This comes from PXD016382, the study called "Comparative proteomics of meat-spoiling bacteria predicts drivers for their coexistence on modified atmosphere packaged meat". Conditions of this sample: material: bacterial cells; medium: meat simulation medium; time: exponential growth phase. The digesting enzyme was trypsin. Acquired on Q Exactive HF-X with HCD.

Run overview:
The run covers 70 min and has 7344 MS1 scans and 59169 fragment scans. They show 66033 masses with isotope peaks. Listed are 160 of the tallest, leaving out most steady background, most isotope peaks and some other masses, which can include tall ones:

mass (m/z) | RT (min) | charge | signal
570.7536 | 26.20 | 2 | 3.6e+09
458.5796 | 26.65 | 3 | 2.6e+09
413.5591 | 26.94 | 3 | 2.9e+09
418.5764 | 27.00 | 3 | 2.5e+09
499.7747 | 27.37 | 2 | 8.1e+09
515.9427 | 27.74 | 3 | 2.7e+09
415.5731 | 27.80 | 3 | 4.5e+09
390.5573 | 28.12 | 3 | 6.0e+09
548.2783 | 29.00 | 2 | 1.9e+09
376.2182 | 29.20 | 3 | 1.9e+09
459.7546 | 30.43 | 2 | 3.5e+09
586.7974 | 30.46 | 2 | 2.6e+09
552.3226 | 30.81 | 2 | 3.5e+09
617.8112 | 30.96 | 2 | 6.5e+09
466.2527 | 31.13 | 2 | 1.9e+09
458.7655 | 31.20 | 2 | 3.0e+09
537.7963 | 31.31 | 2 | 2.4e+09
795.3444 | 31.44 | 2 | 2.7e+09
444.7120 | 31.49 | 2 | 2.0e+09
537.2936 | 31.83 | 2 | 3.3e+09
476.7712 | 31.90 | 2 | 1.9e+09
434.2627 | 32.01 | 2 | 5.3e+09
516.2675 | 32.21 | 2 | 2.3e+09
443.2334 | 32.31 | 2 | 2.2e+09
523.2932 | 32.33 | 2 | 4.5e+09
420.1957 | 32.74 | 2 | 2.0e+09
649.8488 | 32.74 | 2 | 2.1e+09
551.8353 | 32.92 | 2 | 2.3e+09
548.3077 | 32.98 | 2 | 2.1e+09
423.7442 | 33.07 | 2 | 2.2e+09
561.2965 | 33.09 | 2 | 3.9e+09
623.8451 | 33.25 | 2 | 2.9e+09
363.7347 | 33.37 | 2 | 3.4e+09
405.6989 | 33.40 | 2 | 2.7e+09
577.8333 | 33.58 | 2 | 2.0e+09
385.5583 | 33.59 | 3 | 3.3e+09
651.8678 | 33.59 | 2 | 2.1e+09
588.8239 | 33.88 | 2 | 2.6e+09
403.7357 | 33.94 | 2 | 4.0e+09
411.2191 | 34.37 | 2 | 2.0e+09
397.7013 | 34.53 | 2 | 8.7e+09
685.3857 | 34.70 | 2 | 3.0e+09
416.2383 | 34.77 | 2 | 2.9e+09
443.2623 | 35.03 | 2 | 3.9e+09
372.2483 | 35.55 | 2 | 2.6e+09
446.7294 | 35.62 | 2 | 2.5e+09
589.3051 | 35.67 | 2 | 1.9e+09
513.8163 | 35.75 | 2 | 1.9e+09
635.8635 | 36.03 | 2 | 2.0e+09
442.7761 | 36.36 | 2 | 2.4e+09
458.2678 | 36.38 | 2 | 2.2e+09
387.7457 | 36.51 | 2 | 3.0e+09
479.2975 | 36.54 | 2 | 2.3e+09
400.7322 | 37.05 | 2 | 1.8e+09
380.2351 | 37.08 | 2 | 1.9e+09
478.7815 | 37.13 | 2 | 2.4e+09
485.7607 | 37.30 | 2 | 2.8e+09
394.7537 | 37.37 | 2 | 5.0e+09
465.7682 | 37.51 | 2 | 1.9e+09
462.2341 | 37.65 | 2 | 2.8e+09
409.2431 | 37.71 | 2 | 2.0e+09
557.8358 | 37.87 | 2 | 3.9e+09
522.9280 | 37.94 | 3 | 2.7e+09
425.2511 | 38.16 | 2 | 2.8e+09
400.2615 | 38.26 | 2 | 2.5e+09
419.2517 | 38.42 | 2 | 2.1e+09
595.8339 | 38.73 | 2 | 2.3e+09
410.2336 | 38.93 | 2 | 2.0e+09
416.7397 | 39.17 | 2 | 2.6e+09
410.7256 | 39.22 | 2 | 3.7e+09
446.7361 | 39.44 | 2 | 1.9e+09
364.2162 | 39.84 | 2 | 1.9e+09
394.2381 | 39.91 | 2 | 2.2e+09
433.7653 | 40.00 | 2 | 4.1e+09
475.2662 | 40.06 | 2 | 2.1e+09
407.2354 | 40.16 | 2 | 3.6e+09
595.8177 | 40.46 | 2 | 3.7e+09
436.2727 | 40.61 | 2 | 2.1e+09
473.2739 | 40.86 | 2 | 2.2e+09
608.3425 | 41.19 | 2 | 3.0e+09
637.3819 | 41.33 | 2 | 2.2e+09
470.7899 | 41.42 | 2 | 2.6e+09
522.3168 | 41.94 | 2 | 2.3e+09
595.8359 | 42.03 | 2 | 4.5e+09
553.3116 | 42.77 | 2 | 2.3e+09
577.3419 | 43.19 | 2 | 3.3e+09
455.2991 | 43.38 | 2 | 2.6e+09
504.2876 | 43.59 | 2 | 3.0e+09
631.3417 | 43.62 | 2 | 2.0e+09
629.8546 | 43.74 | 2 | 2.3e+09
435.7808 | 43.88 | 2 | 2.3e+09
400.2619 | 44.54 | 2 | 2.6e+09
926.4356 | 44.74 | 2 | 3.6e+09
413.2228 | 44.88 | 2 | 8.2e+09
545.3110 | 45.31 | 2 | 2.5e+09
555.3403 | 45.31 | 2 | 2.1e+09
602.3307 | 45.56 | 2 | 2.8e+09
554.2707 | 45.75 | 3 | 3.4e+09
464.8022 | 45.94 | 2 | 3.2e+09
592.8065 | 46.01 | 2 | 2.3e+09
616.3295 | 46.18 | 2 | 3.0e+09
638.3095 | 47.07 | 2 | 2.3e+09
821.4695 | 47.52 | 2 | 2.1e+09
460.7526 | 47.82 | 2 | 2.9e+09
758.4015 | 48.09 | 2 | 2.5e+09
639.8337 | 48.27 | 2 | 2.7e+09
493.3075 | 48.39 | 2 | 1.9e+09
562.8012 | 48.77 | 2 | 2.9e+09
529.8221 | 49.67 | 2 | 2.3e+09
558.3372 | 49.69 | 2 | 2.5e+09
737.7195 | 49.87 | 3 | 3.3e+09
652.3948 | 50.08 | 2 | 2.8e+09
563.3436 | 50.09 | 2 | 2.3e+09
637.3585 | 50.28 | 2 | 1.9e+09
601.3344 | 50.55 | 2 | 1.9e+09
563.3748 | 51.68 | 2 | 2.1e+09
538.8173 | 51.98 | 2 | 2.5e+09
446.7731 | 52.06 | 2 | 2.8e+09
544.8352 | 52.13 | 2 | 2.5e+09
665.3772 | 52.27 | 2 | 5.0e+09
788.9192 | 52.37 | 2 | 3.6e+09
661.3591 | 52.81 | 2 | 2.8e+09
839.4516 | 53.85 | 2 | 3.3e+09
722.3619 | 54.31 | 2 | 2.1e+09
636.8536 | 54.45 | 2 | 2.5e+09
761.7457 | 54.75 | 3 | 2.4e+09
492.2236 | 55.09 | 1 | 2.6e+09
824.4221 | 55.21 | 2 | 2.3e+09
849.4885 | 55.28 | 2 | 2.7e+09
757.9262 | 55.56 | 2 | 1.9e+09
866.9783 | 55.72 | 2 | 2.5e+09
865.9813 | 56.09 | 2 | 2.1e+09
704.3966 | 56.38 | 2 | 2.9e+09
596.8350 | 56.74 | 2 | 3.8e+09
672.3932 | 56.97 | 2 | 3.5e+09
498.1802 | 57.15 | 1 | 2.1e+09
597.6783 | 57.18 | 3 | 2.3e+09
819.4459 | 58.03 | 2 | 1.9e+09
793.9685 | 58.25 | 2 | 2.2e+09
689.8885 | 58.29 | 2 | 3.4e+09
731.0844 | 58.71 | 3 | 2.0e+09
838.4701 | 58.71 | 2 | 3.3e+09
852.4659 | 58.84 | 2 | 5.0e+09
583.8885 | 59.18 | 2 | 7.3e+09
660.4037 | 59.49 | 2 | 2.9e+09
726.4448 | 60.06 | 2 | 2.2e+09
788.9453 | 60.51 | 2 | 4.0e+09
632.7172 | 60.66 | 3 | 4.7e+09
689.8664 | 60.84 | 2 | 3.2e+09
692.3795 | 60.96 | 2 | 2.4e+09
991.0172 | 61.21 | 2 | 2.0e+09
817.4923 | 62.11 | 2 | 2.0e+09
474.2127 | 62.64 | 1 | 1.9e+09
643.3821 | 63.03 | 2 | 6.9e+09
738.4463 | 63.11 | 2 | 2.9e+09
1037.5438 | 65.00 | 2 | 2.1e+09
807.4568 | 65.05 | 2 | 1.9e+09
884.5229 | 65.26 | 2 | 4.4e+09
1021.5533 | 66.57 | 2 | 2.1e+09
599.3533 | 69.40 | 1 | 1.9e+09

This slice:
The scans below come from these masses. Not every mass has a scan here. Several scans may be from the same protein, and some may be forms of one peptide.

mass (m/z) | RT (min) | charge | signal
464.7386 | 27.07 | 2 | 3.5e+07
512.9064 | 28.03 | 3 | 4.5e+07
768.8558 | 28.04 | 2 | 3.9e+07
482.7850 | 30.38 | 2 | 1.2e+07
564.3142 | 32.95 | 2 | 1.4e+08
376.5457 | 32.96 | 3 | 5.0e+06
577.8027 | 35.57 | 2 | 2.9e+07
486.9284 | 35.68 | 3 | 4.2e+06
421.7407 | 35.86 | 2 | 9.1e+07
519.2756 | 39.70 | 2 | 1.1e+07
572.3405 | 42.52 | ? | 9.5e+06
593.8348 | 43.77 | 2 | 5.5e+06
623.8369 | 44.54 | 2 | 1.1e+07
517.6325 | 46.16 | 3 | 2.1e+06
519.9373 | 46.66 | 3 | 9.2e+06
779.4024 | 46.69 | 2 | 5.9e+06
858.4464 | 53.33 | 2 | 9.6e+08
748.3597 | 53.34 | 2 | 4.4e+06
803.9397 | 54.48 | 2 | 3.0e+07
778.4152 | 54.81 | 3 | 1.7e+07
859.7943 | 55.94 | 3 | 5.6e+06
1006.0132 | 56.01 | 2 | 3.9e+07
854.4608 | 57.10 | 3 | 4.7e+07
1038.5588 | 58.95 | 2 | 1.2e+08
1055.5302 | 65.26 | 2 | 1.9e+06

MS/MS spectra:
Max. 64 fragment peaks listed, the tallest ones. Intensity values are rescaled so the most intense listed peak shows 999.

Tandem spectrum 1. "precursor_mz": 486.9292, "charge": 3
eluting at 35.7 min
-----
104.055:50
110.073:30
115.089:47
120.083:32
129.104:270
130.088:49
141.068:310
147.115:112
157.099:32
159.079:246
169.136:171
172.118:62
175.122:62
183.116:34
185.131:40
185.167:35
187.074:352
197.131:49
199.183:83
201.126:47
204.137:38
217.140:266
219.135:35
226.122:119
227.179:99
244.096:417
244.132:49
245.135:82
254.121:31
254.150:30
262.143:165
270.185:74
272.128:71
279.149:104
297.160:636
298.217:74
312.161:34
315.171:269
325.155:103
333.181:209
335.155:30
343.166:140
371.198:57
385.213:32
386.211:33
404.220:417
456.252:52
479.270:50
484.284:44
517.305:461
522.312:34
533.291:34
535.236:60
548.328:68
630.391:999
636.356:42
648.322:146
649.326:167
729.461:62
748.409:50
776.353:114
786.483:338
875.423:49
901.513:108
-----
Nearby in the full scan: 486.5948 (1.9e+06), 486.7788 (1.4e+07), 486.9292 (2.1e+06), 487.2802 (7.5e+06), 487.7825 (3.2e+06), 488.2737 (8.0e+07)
Best hit: FRGTATSTNSFIR picked at isotope +1
Certainty: 40%
Other contenders: none of these (confidence 60%)
Peak identities: 120.083: imm. F, 175.122: y1, 522.312: y4, 533.291: b5, 636.356: y5

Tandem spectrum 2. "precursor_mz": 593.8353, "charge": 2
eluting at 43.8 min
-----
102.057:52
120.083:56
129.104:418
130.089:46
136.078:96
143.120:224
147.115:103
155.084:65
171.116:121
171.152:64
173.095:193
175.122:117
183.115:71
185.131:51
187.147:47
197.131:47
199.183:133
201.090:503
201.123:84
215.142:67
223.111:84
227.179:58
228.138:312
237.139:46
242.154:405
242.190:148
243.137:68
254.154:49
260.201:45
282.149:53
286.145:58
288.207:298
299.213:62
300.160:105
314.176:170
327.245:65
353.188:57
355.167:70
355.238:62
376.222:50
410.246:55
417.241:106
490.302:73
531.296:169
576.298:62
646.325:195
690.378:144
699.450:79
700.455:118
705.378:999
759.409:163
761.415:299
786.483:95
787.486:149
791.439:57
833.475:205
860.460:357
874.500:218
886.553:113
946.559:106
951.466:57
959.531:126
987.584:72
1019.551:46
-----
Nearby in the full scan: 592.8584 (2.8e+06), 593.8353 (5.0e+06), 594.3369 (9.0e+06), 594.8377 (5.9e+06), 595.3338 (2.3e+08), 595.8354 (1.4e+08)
Best hit: AGVVTIDGADIR
Certainty: 99%
Peak identities: 175.122: y1, 228.138: b3, 286.145: internal IDG, 288.207: y2, 300.160: internal ADI, 410.246: b5-H2O, 531.296: y5, 646.325: y6, 759.409: y7, 860.460: y8, 959.531: y9
Probable co-eluting peptide: AEILAAETEIK [z=2] - 147.115: y1, 201.090: b2, 260.201: y2, 314.176: b3, 690.378: y6, 761.415: y7, 874.500: y8, 987.584: y9

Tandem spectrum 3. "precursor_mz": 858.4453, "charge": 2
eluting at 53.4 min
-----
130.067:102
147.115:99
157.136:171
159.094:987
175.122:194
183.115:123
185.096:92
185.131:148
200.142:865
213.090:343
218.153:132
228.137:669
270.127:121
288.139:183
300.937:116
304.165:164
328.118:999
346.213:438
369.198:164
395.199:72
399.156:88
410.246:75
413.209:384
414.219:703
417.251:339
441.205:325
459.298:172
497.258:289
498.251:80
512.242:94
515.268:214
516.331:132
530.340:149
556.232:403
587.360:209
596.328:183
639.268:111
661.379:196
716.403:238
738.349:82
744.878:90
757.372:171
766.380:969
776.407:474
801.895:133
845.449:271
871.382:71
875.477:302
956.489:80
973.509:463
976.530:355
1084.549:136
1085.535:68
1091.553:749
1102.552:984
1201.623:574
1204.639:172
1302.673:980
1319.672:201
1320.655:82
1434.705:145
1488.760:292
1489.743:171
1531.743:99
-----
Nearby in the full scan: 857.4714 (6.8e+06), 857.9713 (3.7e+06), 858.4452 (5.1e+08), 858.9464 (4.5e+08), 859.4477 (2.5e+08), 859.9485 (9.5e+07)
Best hit: IAPDDIDTVDMAIGAAK
Certainty: 99%
Peak identities: 147.115: y1, 157.136: a2, 185.131: b2, 200.142: y2-H2O, 218.153: y2, 328.118: internal PDD, 346.213: y4, 399.156: internal APDD, 441.205: internal PDDI, 459.298: y5, 512.242: b5, 530.340: y6, 556.232: internal PDDID, 661.379: y7, 757.372: y15-H2O^2, 766.380: y15^2, 776.407: y8, 801.895: y16^2, 875.477: y9, 976.530: y10, 1091.553: y11, 1204.639: y12, 1319.672: y13, 1434.705: y14, 1531.743: y15
Probable co-eluting peptide: NLWTVEQEEAVIER [z=2] - 175.122: y1, 228.137: b2, 304.165: y2, 414.219: b3, 417.251: y3, 515.268: b4, 587.360: y5, 716.403: y6, 845.449: y7, 973.509: y8, 1102.552: y9, 1201.623: y10, 1302.673: y11, 1488.760: y12

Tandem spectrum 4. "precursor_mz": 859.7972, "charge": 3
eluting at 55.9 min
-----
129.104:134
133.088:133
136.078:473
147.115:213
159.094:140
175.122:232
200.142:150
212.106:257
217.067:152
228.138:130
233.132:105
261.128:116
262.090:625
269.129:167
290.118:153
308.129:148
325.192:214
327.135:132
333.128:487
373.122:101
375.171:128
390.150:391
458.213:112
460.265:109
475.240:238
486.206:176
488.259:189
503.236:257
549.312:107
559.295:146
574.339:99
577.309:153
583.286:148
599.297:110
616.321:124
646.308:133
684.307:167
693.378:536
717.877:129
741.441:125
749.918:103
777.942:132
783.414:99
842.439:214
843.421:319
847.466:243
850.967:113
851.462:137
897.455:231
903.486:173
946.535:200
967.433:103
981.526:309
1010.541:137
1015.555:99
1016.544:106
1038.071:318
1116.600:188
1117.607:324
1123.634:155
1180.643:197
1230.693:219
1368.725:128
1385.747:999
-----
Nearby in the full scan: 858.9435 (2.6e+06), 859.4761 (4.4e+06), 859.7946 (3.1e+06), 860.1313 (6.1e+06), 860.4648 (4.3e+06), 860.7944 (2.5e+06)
Best hit: M(ox)NAGILGVGSYIPDNIVTNKDLEK
Certainty: 90%
Peak identities: 129.104: y1-H2O, 136.078: imm. Y, 147.115: y1, 200.142: internal NI-CO, 228.138: internal NI, 262.090: b2, 269.129: b3-CH4SO, 290.118: internal GSY-H2O, 308.129: internal GSY, 327.135: internal PDN, 333.128: b3, 373.122: b4-NH3, 390.150: b4, 475.240: a5, 486.206: b5-NH3, 503.236: b5, 599.297: b6-NH3, 616.321: b6, 693.378: y12^2, 749.918: y13^2, 847.466: y7, 903.486: y16^2, 946.535: y8, 981.526: y18^2, 1038.071: y19^2, 1368.725: y12-NH3, 1385.747: y12
Probable co-eluting peptide: YPNLITDNVLQEGIK [z=2] - 261.128: b2, 375.171: b3, 488.259: b4, 1015.555: y9, 1116.600: y10

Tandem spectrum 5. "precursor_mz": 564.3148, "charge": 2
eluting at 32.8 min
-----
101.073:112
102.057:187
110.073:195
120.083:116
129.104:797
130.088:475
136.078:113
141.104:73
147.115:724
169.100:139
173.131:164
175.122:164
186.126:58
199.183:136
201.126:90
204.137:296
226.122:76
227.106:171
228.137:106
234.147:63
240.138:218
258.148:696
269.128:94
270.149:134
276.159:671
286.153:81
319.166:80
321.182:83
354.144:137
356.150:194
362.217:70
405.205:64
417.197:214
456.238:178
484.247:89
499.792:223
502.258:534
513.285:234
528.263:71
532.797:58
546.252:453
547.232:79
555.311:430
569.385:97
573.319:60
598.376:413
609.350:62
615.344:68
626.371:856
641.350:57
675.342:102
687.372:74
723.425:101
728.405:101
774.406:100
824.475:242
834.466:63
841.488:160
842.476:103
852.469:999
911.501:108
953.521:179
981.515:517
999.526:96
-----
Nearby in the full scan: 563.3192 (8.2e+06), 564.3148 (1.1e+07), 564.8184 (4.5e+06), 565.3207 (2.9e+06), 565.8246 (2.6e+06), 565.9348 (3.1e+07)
Best hit: ERLNLPEEK
Certainty: 99%
Peak identities: 102.057: a1, 129.104: y1-H2O, 130.088: y1-NH3, 147.115: y1, 227.106: internal PE, 228.137: internal LN, 258.148: y2-H2O, 269.128: b2-NH3, 276.159: y2, 286.153: b2, 356.150: internal PEE, 362.217: b6^2, 405.205: y3, 484.247: y4-H2O, 499.792: y8^2, 502.258: y4, 513.285: b4, 555.311: precursor-H2O^2, 598.376: a5, 609.350: b5-NH3, 615.344: y5, 626.371: b5, 723.425: b6, 824.475: a7, 834.466: b7-H2O, 842.476: y7, 852.469: b7, 953.521: a8, 981.515: b8

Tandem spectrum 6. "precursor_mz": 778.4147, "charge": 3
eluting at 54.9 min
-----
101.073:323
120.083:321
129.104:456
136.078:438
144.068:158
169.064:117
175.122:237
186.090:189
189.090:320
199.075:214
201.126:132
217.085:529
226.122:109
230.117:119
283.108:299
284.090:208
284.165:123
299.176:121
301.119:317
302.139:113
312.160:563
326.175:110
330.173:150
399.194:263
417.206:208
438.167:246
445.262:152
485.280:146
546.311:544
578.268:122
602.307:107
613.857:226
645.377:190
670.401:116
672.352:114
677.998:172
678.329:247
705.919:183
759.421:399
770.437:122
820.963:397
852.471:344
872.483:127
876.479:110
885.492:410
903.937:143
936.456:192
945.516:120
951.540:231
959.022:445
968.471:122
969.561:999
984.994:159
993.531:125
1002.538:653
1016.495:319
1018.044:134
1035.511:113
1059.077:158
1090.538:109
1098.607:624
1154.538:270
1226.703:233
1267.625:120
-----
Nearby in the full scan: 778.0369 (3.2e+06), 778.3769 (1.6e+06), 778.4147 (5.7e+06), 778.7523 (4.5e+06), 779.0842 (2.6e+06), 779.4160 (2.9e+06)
Best hit: DTLSFETEALKEPLNVTGNVR
Certainty: 99%
Peak identities: 120.083: imm. F, 175.122: y1, 189.090: a2, 199.075: b2-H2O, 201.126: internal LS, 217.085: b2, 302.139: internal TEA, 312.160: b3-H2O, 330.173: b3, 399.194: b4-H2O, 417.206: b4, 445.262: y4, 485.280: y9^2, 546.311: y5, 613.857: y11^2, 645.377: y6, 670.401: y12^2, 705.919: y13^2, 759.421: y7, 770.437: y14^2, 820.963: y15^2, 876.479: y16-H2O^2, 885.492: y16^2, 959.022: y17^2, 969.561: y9, 993.531: y18-H2O^2, 1002.538: y18^2, 1059.077: y19^2, 1098.607: y10, 1226.703: y11

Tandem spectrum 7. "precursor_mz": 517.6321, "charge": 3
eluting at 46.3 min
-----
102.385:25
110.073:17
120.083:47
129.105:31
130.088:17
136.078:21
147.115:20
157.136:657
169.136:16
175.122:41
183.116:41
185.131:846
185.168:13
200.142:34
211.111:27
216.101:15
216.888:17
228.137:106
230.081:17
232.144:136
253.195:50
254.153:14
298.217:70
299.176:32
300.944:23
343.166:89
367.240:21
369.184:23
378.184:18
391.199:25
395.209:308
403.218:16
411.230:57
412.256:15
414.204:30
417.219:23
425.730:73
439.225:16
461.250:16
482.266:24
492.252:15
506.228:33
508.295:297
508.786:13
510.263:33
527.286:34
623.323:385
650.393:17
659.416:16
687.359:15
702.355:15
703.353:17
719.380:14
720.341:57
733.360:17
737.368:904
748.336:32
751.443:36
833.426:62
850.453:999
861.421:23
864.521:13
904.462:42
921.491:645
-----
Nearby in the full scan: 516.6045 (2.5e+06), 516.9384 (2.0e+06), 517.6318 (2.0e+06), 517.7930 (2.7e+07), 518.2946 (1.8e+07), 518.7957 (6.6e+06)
Best hit: TTKPVC(cam)ITYNLLK
Certainty: 60%
Other contenders: none of these (confidence 40%)
Peak identities: 129.105: y1-H2O, 130.088: y1-NH3, 136.078: imm. Y, 147.115: y1, 411.230: b4-NH3, 650.393: y5, 687.359: b6, 751.443: y6, 864.521: y7
Probable co-eluting peptide: IALNDLYGR [z=2] - 175.122: y1, 185.131: b2, 232.144: y2, 298.217: b3, 395.209: y3, 412.256: b4, 508.295: y4, 527.286: b5, 623.323: y5, 737.368: y6, 850.453: y7, 921.491: y8

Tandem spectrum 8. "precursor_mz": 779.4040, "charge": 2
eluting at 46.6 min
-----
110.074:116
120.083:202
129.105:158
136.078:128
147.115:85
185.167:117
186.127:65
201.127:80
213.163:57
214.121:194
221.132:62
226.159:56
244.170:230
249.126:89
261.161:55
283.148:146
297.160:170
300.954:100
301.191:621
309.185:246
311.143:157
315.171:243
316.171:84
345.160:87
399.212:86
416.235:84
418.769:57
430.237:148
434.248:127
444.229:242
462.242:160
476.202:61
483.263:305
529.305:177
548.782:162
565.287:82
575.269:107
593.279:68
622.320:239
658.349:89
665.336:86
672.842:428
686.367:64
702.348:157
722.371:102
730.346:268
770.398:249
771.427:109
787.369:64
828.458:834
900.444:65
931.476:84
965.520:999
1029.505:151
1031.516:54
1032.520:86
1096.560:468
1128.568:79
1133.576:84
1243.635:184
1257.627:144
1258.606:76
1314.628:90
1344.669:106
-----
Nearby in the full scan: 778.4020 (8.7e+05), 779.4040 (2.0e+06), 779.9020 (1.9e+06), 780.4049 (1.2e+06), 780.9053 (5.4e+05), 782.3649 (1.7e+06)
Best hit: GGVTFMHGLEVEGPK
Certainty: 99%
Peak identities: 110.074: imm. H, 120.083: imm. F, 129.105: y1-H2O, 147.115: y1, 186.127: a3, 201.127: internal VT, 214.121: b3, 221.132: internal TF-CO, 226.159: y2-H2O, 244.170: y2, 249.126: internal TF, 297.160: b4-H2O, 301.191: y3, 315.171: b4, 430.237: y4, 434.248: a5, 444.229: b5-H2O, 462.242: b5, 483.263: y9^2, 529.305: y5, 548.782: y10^2, 565.287: a6, 575.269: b6-H2O, 593.279: b6, 622.320: y11^2, 658.349: y6, 672.842: y12^2, 702.348: a7, 722.371: y13^2, 730.346: b7, 770.398: precursor-H2O^2, 771.427: y7, 787.369: b8, 828.458: y8, 900.444: b9, 965.520: y9, 1029.505: b10, 1096.560: y10, 1128.568: b11, 1243.635: y11, 1257.627: b12, 1314.628: b13, 1344.669: y12

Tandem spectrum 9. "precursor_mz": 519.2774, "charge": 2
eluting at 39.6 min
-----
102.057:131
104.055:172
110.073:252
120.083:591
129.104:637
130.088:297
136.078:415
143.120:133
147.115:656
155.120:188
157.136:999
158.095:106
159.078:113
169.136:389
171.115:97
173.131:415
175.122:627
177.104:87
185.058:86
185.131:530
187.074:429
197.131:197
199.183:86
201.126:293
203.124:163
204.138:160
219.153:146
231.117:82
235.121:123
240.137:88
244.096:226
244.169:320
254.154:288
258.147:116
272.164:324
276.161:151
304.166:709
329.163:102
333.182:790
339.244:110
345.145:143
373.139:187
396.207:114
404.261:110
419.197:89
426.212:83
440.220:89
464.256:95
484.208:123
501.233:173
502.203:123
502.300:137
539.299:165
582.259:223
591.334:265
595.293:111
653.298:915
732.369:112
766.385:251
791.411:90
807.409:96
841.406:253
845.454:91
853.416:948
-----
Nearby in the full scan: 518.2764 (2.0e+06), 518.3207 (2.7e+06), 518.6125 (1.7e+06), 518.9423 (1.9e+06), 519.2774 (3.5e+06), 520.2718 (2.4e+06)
Best hit: ALSIAYDER
Certainty: 90%
Peak identities: 102.057: imm. E, 136.078: imm. Y, 157.136: a2, 158.095: y1-NH3, 175.122: y1, 185.131: b2, 244.169: a3, 254.154: b3-H2O, 272.164: b3, 304.166: y2, 419.197: y3, 582.259: y4, 653.298: y5, 766.385: y6, 853.416: y7

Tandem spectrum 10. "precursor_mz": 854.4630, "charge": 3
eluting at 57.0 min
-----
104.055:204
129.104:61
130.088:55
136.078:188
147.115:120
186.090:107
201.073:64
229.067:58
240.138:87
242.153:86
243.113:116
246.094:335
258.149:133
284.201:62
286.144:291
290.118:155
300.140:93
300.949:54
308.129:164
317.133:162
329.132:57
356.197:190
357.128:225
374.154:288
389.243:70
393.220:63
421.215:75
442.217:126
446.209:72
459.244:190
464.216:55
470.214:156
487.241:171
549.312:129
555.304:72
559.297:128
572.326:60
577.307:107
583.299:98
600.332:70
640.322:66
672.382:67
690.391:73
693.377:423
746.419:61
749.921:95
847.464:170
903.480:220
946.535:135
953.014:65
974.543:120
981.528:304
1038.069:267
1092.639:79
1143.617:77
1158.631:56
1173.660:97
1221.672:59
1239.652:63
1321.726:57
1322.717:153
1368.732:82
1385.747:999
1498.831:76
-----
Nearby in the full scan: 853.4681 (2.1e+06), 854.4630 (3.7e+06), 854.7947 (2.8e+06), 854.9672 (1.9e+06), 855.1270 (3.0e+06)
Relative to scan 4, the neutral mass is about 16.00 Da lighter. Shared peaks include that scan's y7, y8, y12, y12^2, y13^2, y16^2, y18^2 and y19^2. Moved by the same mass: that scan's b2 to 246.094, b3 to 317.133, b4 to 374.154, b5 to 487.241, b6 to 600.332.
Best hit: MNAGILGVGSYIPDNIVTNKDLEK
Certainty: 98%
Peak identities: 104.055: imm. M, 129.104: y1-H2O, 130.088: y1-NH3, 136.078: imm. Y, 147.115: y1, 186.090: internal NA, 229.067: b2-NH3, 242.153: internal AGI, 243.113: internal NAG, 246.094: b2, 258.149: y2-H2O, 284.201: internal GIL, 290.118: internal GSY-H2O, 308.129: internal GSY, 317.133: b3, 356.197: internal NAGI, 357.128: b4-NH3, 374.154: b4, 389.243: y3, 421.215: internal GSYI, 459.244: a5, 470.214: b5-NH3, 487.241: b5, 572.326: a6, 583.299: b6-NH3, 600.332: b6, 640.322: b7-NH3, 693.377: y12^2, 746.419: y6, 749.921: y13^2, 847.464: y7, 903.480: y16^2, 946.535: y8, 953.014: y17^2, 981.528: y18^2, 1038.069: y19^2, 1143.617: b22^2, 1173.660: y10, 1368.732: y12-NH3, 1385.747: y12, 1498.831: y13

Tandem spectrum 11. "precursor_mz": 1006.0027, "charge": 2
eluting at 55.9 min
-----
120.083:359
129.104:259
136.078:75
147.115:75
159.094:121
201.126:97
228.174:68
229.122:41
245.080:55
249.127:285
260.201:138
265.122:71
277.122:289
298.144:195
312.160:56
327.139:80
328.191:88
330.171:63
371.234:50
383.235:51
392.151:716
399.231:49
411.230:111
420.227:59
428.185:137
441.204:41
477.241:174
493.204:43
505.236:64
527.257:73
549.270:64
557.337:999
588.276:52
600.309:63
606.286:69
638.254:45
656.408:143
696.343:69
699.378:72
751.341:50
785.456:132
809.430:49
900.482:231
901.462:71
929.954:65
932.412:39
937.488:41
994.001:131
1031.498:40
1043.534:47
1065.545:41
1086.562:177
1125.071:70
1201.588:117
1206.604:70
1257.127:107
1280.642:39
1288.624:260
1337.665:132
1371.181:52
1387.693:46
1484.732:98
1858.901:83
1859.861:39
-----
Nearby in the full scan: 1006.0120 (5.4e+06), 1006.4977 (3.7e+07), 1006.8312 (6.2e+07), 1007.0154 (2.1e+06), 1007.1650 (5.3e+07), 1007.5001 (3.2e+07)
Best hit: VDLAQFGNTQQLFESSAR
Certainty: 90%
Peak identities: 120.083: imm. F, 328.191: b3, 371.234: a4, 399.231: b4, 420.227: y4, 549.270: y5, 696.343: y6, 809.430: y7, 937.488: y8, 1065.545: y9, 1280.642: y11, 1337.665: y12, 1484.732: y13

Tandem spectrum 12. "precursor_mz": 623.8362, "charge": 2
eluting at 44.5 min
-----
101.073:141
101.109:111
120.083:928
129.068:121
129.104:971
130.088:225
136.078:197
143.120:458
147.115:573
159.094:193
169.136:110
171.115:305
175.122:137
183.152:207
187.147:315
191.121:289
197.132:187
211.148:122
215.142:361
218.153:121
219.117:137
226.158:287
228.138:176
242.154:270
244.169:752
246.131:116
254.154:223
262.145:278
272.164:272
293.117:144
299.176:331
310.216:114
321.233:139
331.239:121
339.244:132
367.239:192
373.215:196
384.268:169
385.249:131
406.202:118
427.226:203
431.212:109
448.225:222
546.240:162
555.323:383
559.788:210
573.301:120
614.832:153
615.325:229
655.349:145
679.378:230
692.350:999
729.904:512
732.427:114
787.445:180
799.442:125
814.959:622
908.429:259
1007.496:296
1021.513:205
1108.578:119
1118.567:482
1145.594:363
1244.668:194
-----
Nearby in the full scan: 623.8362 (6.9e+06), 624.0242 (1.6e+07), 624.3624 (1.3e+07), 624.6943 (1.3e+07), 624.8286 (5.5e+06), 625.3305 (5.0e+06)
Best hit: KPLTDPFWDK
Certainty: 99%
Peak identities: 101.109: a1, 120.083: imm. F, 129.104: y1-H2O, 130.088: y1-NH3, 147.115: y1, 159.094: imm. W, 226.158: b2, 262.145: y2, 321.233: b3-H2O, 339.244: b3, 427.226: internal PLTD, 431.212: internal PFW, 448.225: y3, 546.240: internal DPFW, 555.323: b5, 559.788: y9^2, 614.832: precursor-H2O^2, 615.325: precursor-NH3^2, 692.350: y5, 799.442: b7, 908.429: y7, 1021.513: y8, 1118.567: y9
Probable co-eluting peptide: AGIGITLVDDKNVQTTPK [z=3] - 129.068: b2, 242.154: b3, 244.169: y2, 299.176: b4, 787.445: y7, 1145.594: y10, 1244.668: y11

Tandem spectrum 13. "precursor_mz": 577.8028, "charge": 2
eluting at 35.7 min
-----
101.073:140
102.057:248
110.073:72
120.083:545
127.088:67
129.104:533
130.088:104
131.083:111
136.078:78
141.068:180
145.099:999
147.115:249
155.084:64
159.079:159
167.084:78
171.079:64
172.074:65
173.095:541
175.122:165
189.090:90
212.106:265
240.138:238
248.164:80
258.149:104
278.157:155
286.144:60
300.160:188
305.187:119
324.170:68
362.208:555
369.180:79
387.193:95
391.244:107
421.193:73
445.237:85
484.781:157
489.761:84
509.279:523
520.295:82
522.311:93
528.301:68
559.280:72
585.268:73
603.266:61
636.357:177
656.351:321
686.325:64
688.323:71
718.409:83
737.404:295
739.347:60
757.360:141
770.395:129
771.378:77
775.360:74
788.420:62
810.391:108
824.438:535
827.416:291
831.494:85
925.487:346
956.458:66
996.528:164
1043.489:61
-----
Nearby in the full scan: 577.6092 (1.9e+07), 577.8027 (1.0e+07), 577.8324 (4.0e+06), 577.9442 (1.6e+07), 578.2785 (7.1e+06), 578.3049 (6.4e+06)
Best hit: GTATSTNSFIR
Certainty: 99%
Peak identities: 120.083: imm. F, 131.083: a2, 141.068: b2-H2O, 159.079: b2, 175.122: y1, 212.106: b3-H2O, 489.761: y9-H2O^2, 522.311: y4, 636.357: y5, 737.404: y6, 824.438: y7, 925.487: y8, 996.528: y9
Probable co-eluting peptide: TAEKEESEGNFFGGTK [z=3] - 147.115: y1, 173.095: b2, 248.164: y2, 305.187: y3, 362.208: y4, 509.279: y5, 559.280: b5, 656.351: y6, 688.323: b6, 770.395: y7, 775.360: b7, 827.416: y8, 956.458: y9, 1043.489: y10

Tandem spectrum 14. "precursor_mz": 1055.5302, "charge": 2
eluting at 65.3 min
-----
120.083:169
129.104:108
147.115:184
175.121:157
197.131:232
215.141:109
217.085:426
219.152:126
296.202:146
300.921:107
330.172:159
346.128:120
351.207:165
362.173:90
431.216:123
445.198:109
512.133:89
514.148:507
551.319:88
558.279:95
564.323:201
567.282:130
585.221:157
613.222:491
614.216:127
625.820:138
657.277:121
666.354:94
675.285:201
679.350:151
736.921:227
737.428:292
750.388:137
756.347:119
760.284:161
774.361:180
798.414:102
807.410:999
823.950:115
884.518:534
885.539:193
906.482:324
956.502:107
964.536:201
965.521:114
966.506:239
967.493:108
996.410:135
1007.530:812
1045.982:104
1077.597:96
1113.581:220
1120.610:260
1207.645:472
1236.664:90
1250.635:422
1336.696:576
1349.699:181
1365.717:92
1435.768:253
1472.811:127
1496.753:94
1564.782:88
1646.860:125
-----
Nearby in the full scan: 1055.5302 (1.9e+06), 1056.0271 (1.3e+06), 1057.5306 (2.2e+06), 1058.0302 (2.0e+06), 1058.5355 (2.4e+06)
Best hit: SEITDEVESLTVGADEFIR
Certainty: 99%
Peak identities: 120.083: imm. F, 175.121: y1, 197.131: internal IT-H2O, 215.141: internal IT, 217.085: b2, 330.172: b3, 346.128: internal TDE, 431.216: b4, 445.198: internal TDEV, 564.323: y4, 657.277: b6-H2O, 675.285: b6, 679.350: y5, 750.388: y6, 756.347: b7-H2O, 774.361: b7, 807.410: y7, 906.482: y8, 1007.530: y9, 1120.610: y10, 1207.645: y11, 1336.696: y12, 1435.768: y13, 1564.782: y14

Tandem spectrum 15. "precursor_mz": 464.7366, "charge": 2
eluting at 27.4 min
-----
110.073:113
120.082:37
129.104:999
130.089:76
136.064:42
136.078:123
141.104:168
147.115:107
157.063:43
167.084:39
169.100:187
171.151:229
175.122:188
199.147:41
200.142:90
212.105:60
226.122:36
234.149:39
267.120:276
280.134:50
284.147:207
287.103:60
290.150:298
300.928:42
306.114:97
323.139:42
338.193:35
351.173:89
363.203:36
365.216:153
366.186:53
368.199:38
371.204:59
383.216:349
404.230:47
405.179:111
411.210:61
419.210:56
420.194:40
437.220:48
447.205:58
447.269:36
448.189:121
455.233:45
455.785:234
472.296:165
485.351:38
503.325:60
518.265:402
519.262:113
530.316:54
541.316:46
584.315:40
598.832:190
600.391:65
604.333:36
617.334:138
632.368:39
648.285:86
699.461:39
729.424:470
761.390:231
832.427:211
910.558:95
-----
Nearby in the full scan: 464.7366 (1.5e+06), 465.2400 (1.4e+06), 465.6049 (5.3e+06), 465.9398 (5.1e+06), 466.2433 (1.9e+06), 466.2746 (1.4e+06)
Best hit: unknown

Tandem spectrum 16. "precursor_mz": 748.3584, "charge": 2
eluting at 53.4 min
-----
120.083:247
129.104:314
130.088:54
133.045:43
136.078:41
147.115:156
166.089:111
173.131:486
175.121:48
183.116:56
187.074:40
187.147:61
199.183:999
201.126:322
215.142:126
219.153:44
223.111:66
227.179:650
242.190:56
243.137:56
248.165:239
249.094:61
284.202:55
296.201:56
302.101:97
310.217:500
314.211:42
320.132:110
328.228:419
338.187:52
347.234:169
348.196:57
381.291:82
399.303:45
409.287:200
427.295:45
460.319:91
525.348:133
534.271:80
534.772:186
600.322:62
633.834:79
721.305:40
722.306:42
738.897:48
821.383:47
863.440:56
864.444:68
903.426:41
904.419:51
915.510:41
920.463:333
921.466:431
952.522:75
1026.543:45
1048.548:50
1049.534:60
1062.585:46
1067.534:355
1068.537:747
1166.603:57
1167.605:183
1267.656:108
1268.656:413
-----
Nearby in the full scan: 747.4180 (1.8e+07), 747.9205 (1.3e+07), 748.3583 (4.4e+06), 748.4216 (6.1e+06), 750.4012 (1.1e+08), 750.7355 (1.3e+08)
Best hit: KIPGMDLEAAC(cam)SGF
Certainty: 30%
Other contenders: none of these (confidence 70%)
Peak identities: 120.083: imm. F, 166.089: y1, 223.111: y2, 242.190: b2, 1026.543: b10

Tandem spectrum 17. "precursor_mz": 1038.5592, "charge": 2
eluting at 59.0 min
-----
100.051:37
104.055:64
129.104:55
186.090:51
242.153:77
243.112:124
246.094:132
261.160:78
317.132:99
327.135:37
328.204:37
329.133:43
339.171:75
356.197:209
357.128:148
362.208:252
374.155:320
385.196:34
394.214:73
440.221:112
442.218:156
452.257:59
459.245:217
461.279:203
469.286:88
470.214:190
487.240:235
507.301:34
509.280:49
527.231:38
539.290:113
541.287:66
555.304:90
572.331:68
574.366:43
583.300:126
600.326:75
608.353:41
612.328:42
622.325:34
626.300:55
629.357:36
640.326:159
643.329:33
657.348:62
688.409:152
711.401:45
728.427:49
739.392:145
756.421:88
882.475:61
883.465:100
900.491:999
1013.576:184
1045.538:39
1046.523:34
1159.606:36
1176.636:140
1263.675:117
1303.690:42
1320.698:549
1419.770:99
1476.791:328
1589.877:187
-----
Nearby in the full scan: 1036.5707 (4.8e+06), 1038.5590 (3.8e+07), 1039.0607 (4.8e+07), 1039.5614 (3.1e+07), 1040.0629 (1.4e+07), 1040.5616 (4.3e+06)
Compared with scan 10, the neutral mass is about 485.26 Da lighter. Shared peaks include scan 10's b2, b3, b4, b5 and b6. Moved by the same mass: that scan's y6 to 261.160 (y2 here), y7 to 362.208 (y3 here), y8 to 461.279 (y4 here), y10 to 688.409 (y6 here), y12 to 900.491 (y8 here).
Best hit: MNAGILGVGSYIPDNIVTNK
Certainty: 95%
Other contenders: NMAGILGVGSYIPDNIVTNK (confidence 5%)
Two adjacent residues could be the other way round.
Peak identities (top candidate): 104.055: imm. M, 129.104: y1-H2O, 186.090: internal NA, 242.153: internal AGI, 243.112: internal NAG, 246.094: b2, 261.160: y2, 317.132: b3, 327.135: internal PDN, 356.197: internal NAGI, 357.128: b4-NH3, 362.208: y3, 374.155: b4, 440.221: internal IPDN, 459.245: a5, 461.279: y4, 470.214: b5-NH3, 487.240: b5, 539.290: internal PDNIV, 572.331: a6, 574.366: y5, 583.300: b6-NH3, 600.326: b6, 629.357: a7, 640.326: b7-NH3, 657.348: b7, 688.409: y6, 728.427: a8, 739.392: b8-NH3, 756.421: b8, 882.475: y8-H2O, 883.465: y8-NH3, 900.491: y8, 1013.576: y9, 1045.538: b11-H2O, 1159.606: y10-NH3, 1176.636: y10, 1263.675: y11, 1320.698: y12, 1419.770: y13, 1476.791: y14, 1589.877: y15

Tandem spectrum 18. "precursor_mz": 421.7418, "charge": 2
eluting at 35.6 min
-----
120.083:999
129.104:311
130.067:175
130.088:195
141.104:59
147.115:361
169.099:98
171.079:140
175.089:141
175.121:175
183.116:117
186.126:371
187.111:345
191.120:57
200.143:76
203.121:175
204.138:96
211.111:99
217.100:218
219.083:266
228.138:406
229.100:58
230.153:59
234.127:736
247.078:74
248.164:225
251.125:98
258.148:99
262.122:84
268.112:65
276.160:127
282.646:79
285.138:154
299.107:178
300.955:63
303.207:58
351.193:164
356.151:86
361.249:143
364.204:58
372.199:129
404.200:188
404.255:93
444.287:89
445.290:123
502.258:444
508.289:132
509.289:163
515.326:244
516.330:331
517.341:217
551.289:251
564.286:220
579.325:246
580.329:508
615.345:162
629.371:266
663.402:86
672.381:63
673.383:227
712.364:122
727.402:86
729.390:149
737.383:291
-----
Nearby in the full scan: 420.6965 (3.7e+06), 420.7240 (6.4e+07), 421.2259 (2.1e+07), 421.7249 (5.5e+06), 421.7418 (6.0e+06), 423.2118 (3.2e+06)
Relative to scan 5, the neutral mass is about 285.15 Da lighter. Shared peaks include scan 5's y1, y2, y4 and y5. Moved by the same mass: scan 5's b4 to 228.138 (b2 here).
Best hit: LNLPEEK
Certainty: 99%
Peak identities: 129.104: y1-H2O, 130.088: y1-NH3, 147.115: y1, 200.143: a2, 211.111: b2-NH3, 228.138: b2, 258.148: y2-H2O, 276.160: y2, 502.258: y4, 615.345: y5, 712.364: y6-NH3, 729.390: y6

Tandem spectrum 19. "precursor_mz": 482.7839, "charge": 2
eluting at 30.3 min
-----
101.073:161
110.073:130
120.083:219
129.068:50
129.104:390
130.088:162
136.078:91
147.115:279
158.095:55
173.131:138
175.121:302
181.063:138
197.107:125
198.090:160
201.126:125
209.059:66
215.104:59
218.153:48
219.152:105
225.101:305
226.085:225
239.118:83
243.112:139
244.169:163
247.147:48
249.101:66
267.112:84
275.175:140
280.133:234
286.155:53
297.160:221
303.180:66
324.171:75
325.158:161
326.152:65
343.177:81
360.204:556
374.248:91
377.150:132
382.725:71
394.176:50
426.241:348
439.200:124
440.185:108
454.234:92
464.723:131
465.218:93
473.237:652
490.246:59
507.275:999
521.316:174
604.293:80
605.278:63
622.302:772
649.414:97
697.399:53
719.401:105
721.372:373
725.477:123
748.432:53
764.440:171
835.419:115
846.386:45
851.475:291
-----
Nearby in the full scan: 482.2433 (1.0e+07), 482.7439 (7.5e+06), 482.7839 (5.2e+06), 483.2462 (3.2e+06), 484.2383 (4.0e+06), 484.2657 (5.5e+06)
Best hit: LSDKFVGAK
Certainty: 99%
Peak identities: 120.083: imm. F, 129.104: y1-H2O, 130.088: y1-NH3, 147.115: y1, 173.131: a2, 201.126: b2, 218.153: y2, 275.175: y3, 374.248: y4, 382.725: y7^2, 426.241: y8^2, 521.316: y5, 649.414: y6, 764.440: y7, 851.475: y8
Probable co-eluting peptide: QNVDFGQR [z=2] - 175.121: y1, 243.112: b2, 303.180: y2, 360.204: y3, 507.275: y4, 622.302: y5, 721.372: y6, 835.419: y7

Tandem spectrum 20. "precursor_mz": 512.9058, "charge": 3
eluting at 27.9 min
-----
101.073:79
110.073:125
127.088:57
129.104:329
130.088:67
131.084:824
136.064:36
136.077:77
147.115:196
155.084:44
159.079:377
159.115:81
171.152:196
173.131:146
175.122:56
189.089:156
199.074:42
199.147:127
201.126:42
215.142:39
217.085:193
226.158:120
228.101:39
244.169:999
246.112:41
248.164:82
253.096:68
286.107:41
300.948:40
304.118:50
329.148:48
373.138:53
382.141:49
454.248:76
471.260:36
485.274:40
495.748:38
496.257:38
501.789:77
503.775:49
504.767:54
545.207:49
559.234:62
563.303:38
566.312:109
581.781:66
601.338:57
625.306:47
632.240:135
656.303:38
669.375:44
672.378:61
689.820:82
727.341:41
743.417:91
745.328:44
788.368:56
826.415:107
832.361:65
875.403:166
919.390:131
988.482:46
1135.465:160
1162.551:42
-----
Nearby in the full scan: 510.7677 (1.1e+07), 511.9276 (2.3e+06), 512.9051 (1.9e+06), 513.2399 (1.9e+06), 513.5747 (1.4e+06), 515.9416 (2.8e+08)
Best hit: SASESSLSYEHDPK
Certainty: 99%
Peak identities: 110.073: imm. H, 129.104: y1-H2O, 130.088: y1-NH3, 131.084: a2, 136.077: imm. Y, 147.115: y1, 159.079: b2, 173.131: internal SL-CO, 189.089: internal SE-CO, 199.074: internal SE-H2O, 201.126: internal SL, 217.085: internal SE, 226.158: y2-H2O, 228.101: b3-H2O, 244.169: y2, 246.112: b3, 253.096: internal HD, 286.107: internal SES-H2O, 304.118: internal SES, 382.141: internal EHD, 496.257: y4, 545.207: internal YEHD, 581.781: y10^2, 625.306: y5, 689.820: y12^2, 788.368: y6, 875.403: y7, 988.482: y8, 1162.551: y10

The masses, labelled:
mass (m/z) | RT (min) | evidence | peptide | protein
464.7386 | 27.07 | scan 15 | unlabelled | -
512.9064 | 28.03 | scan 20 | SASESSLSYEHDPK | Acyl esterase (A0A1D2M052)
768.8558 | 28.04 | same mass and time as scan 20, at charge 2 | SASESSLSYEHDPK | Acyl esterase (A0A1D2M052)
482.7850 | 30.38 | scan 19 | LSDKFVGAK | MFS transporter (A0A1D2LGI6)
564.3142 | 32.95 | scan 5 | ERLNLPEEK | fabH
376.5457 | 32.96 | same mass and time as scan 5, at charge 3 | ERLNLPEEK | fabH
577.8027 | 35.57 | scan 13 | GTATSTNSFIR | MFS transporter (A0A1D2LGI6)
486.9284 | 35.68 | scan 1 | FRGTATSTNSFIR picked at isotope +1 (only a guess) | MFS transporter (A0A1D2LGI6), if the peptide is right
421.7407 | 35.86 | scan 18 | LNLPEEK | fabH
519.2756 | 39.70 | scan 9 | ALSIAYDER | fecE
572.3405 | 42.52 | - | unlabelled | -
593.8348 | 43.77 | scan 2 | AGVVTIDGADIR | fecE
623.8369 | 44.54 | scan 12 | KPLTDPFWDK | Acyl esterase (A0A1D2M052)
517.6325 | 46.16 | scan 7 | TTKPVC(cam)ITYNLLK (uncertain) | fecE, if the peptide is right
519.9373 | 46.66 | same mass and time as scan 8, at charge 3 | GGVTFMHGLEVEGPK | Acyl esterase (A0A1D2M052)
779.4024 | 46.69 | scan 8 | GGVTFMHGLEVEGPK | Acyl esterase (A0A1D2M052)
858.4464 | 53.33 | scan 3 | IAPDDIDTVDMAIGAAK | fabH
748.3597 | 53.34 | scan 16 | KIPGMDLEAAC(cam)SGF (only a guess) | fabH, if the peptide is right
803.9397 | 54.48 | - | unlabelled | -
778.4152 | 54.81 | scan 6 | DTLSFETEALKEPLNVTGNVR | Acyl esterase (A0A1D2M052)
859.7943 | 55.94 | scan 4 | M(ox)NAGILGVGSYIPDNIVTNKDLEK | fabH
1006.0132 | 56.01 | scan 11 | VDLAQFGNTQQLFESSAR | MFS transporter (A0A1D2LGI6)
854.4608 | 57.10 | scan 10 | MNAGILGVGSYIPDNIVTNKDLEK | fabH
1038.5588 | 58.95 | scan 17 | MNAGILGVGSYIPDNIVTNK | fabH
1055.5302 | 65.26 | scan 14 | SEITDEVESLTVGADEFIR | DNA-binding response regulator (A0A1D2KM62)

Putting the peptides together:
- Scans 2 and 9: 2 peptides of ABC transporter ATP-binding protein (fecE, A0A1D2K9J8). These scans cover residues 8-16 and 57-68 of its 261 residues. Scan 7 may belong here too.
- Scans 3, 4, 5, 10, 17 and 18: 5 peptides of Beta-ketoacyl-[acyl-carrier-protein] synthase III (fabH, A0A1D2KCR8). These scans cover residues 1-24, 44-60 and 249-257 of its 312 residues. Scan 16 may belong here too.
- Scans 6, 8, 12 and 20: 4 peptides of Acyl esterase (CNY62_05980, A0A1D2M052). These scans cover residues 223-232, 364-377, 384-398 and 408-428 of its 545 residues.
- Scans 11, 13 and 19: 3 peptides of MFS transporter (CNY62_05755, A0A1D2LGI6). These scans cover residues 387-397 and 420-446 of its 495 residues. Scan 1 may belong here too.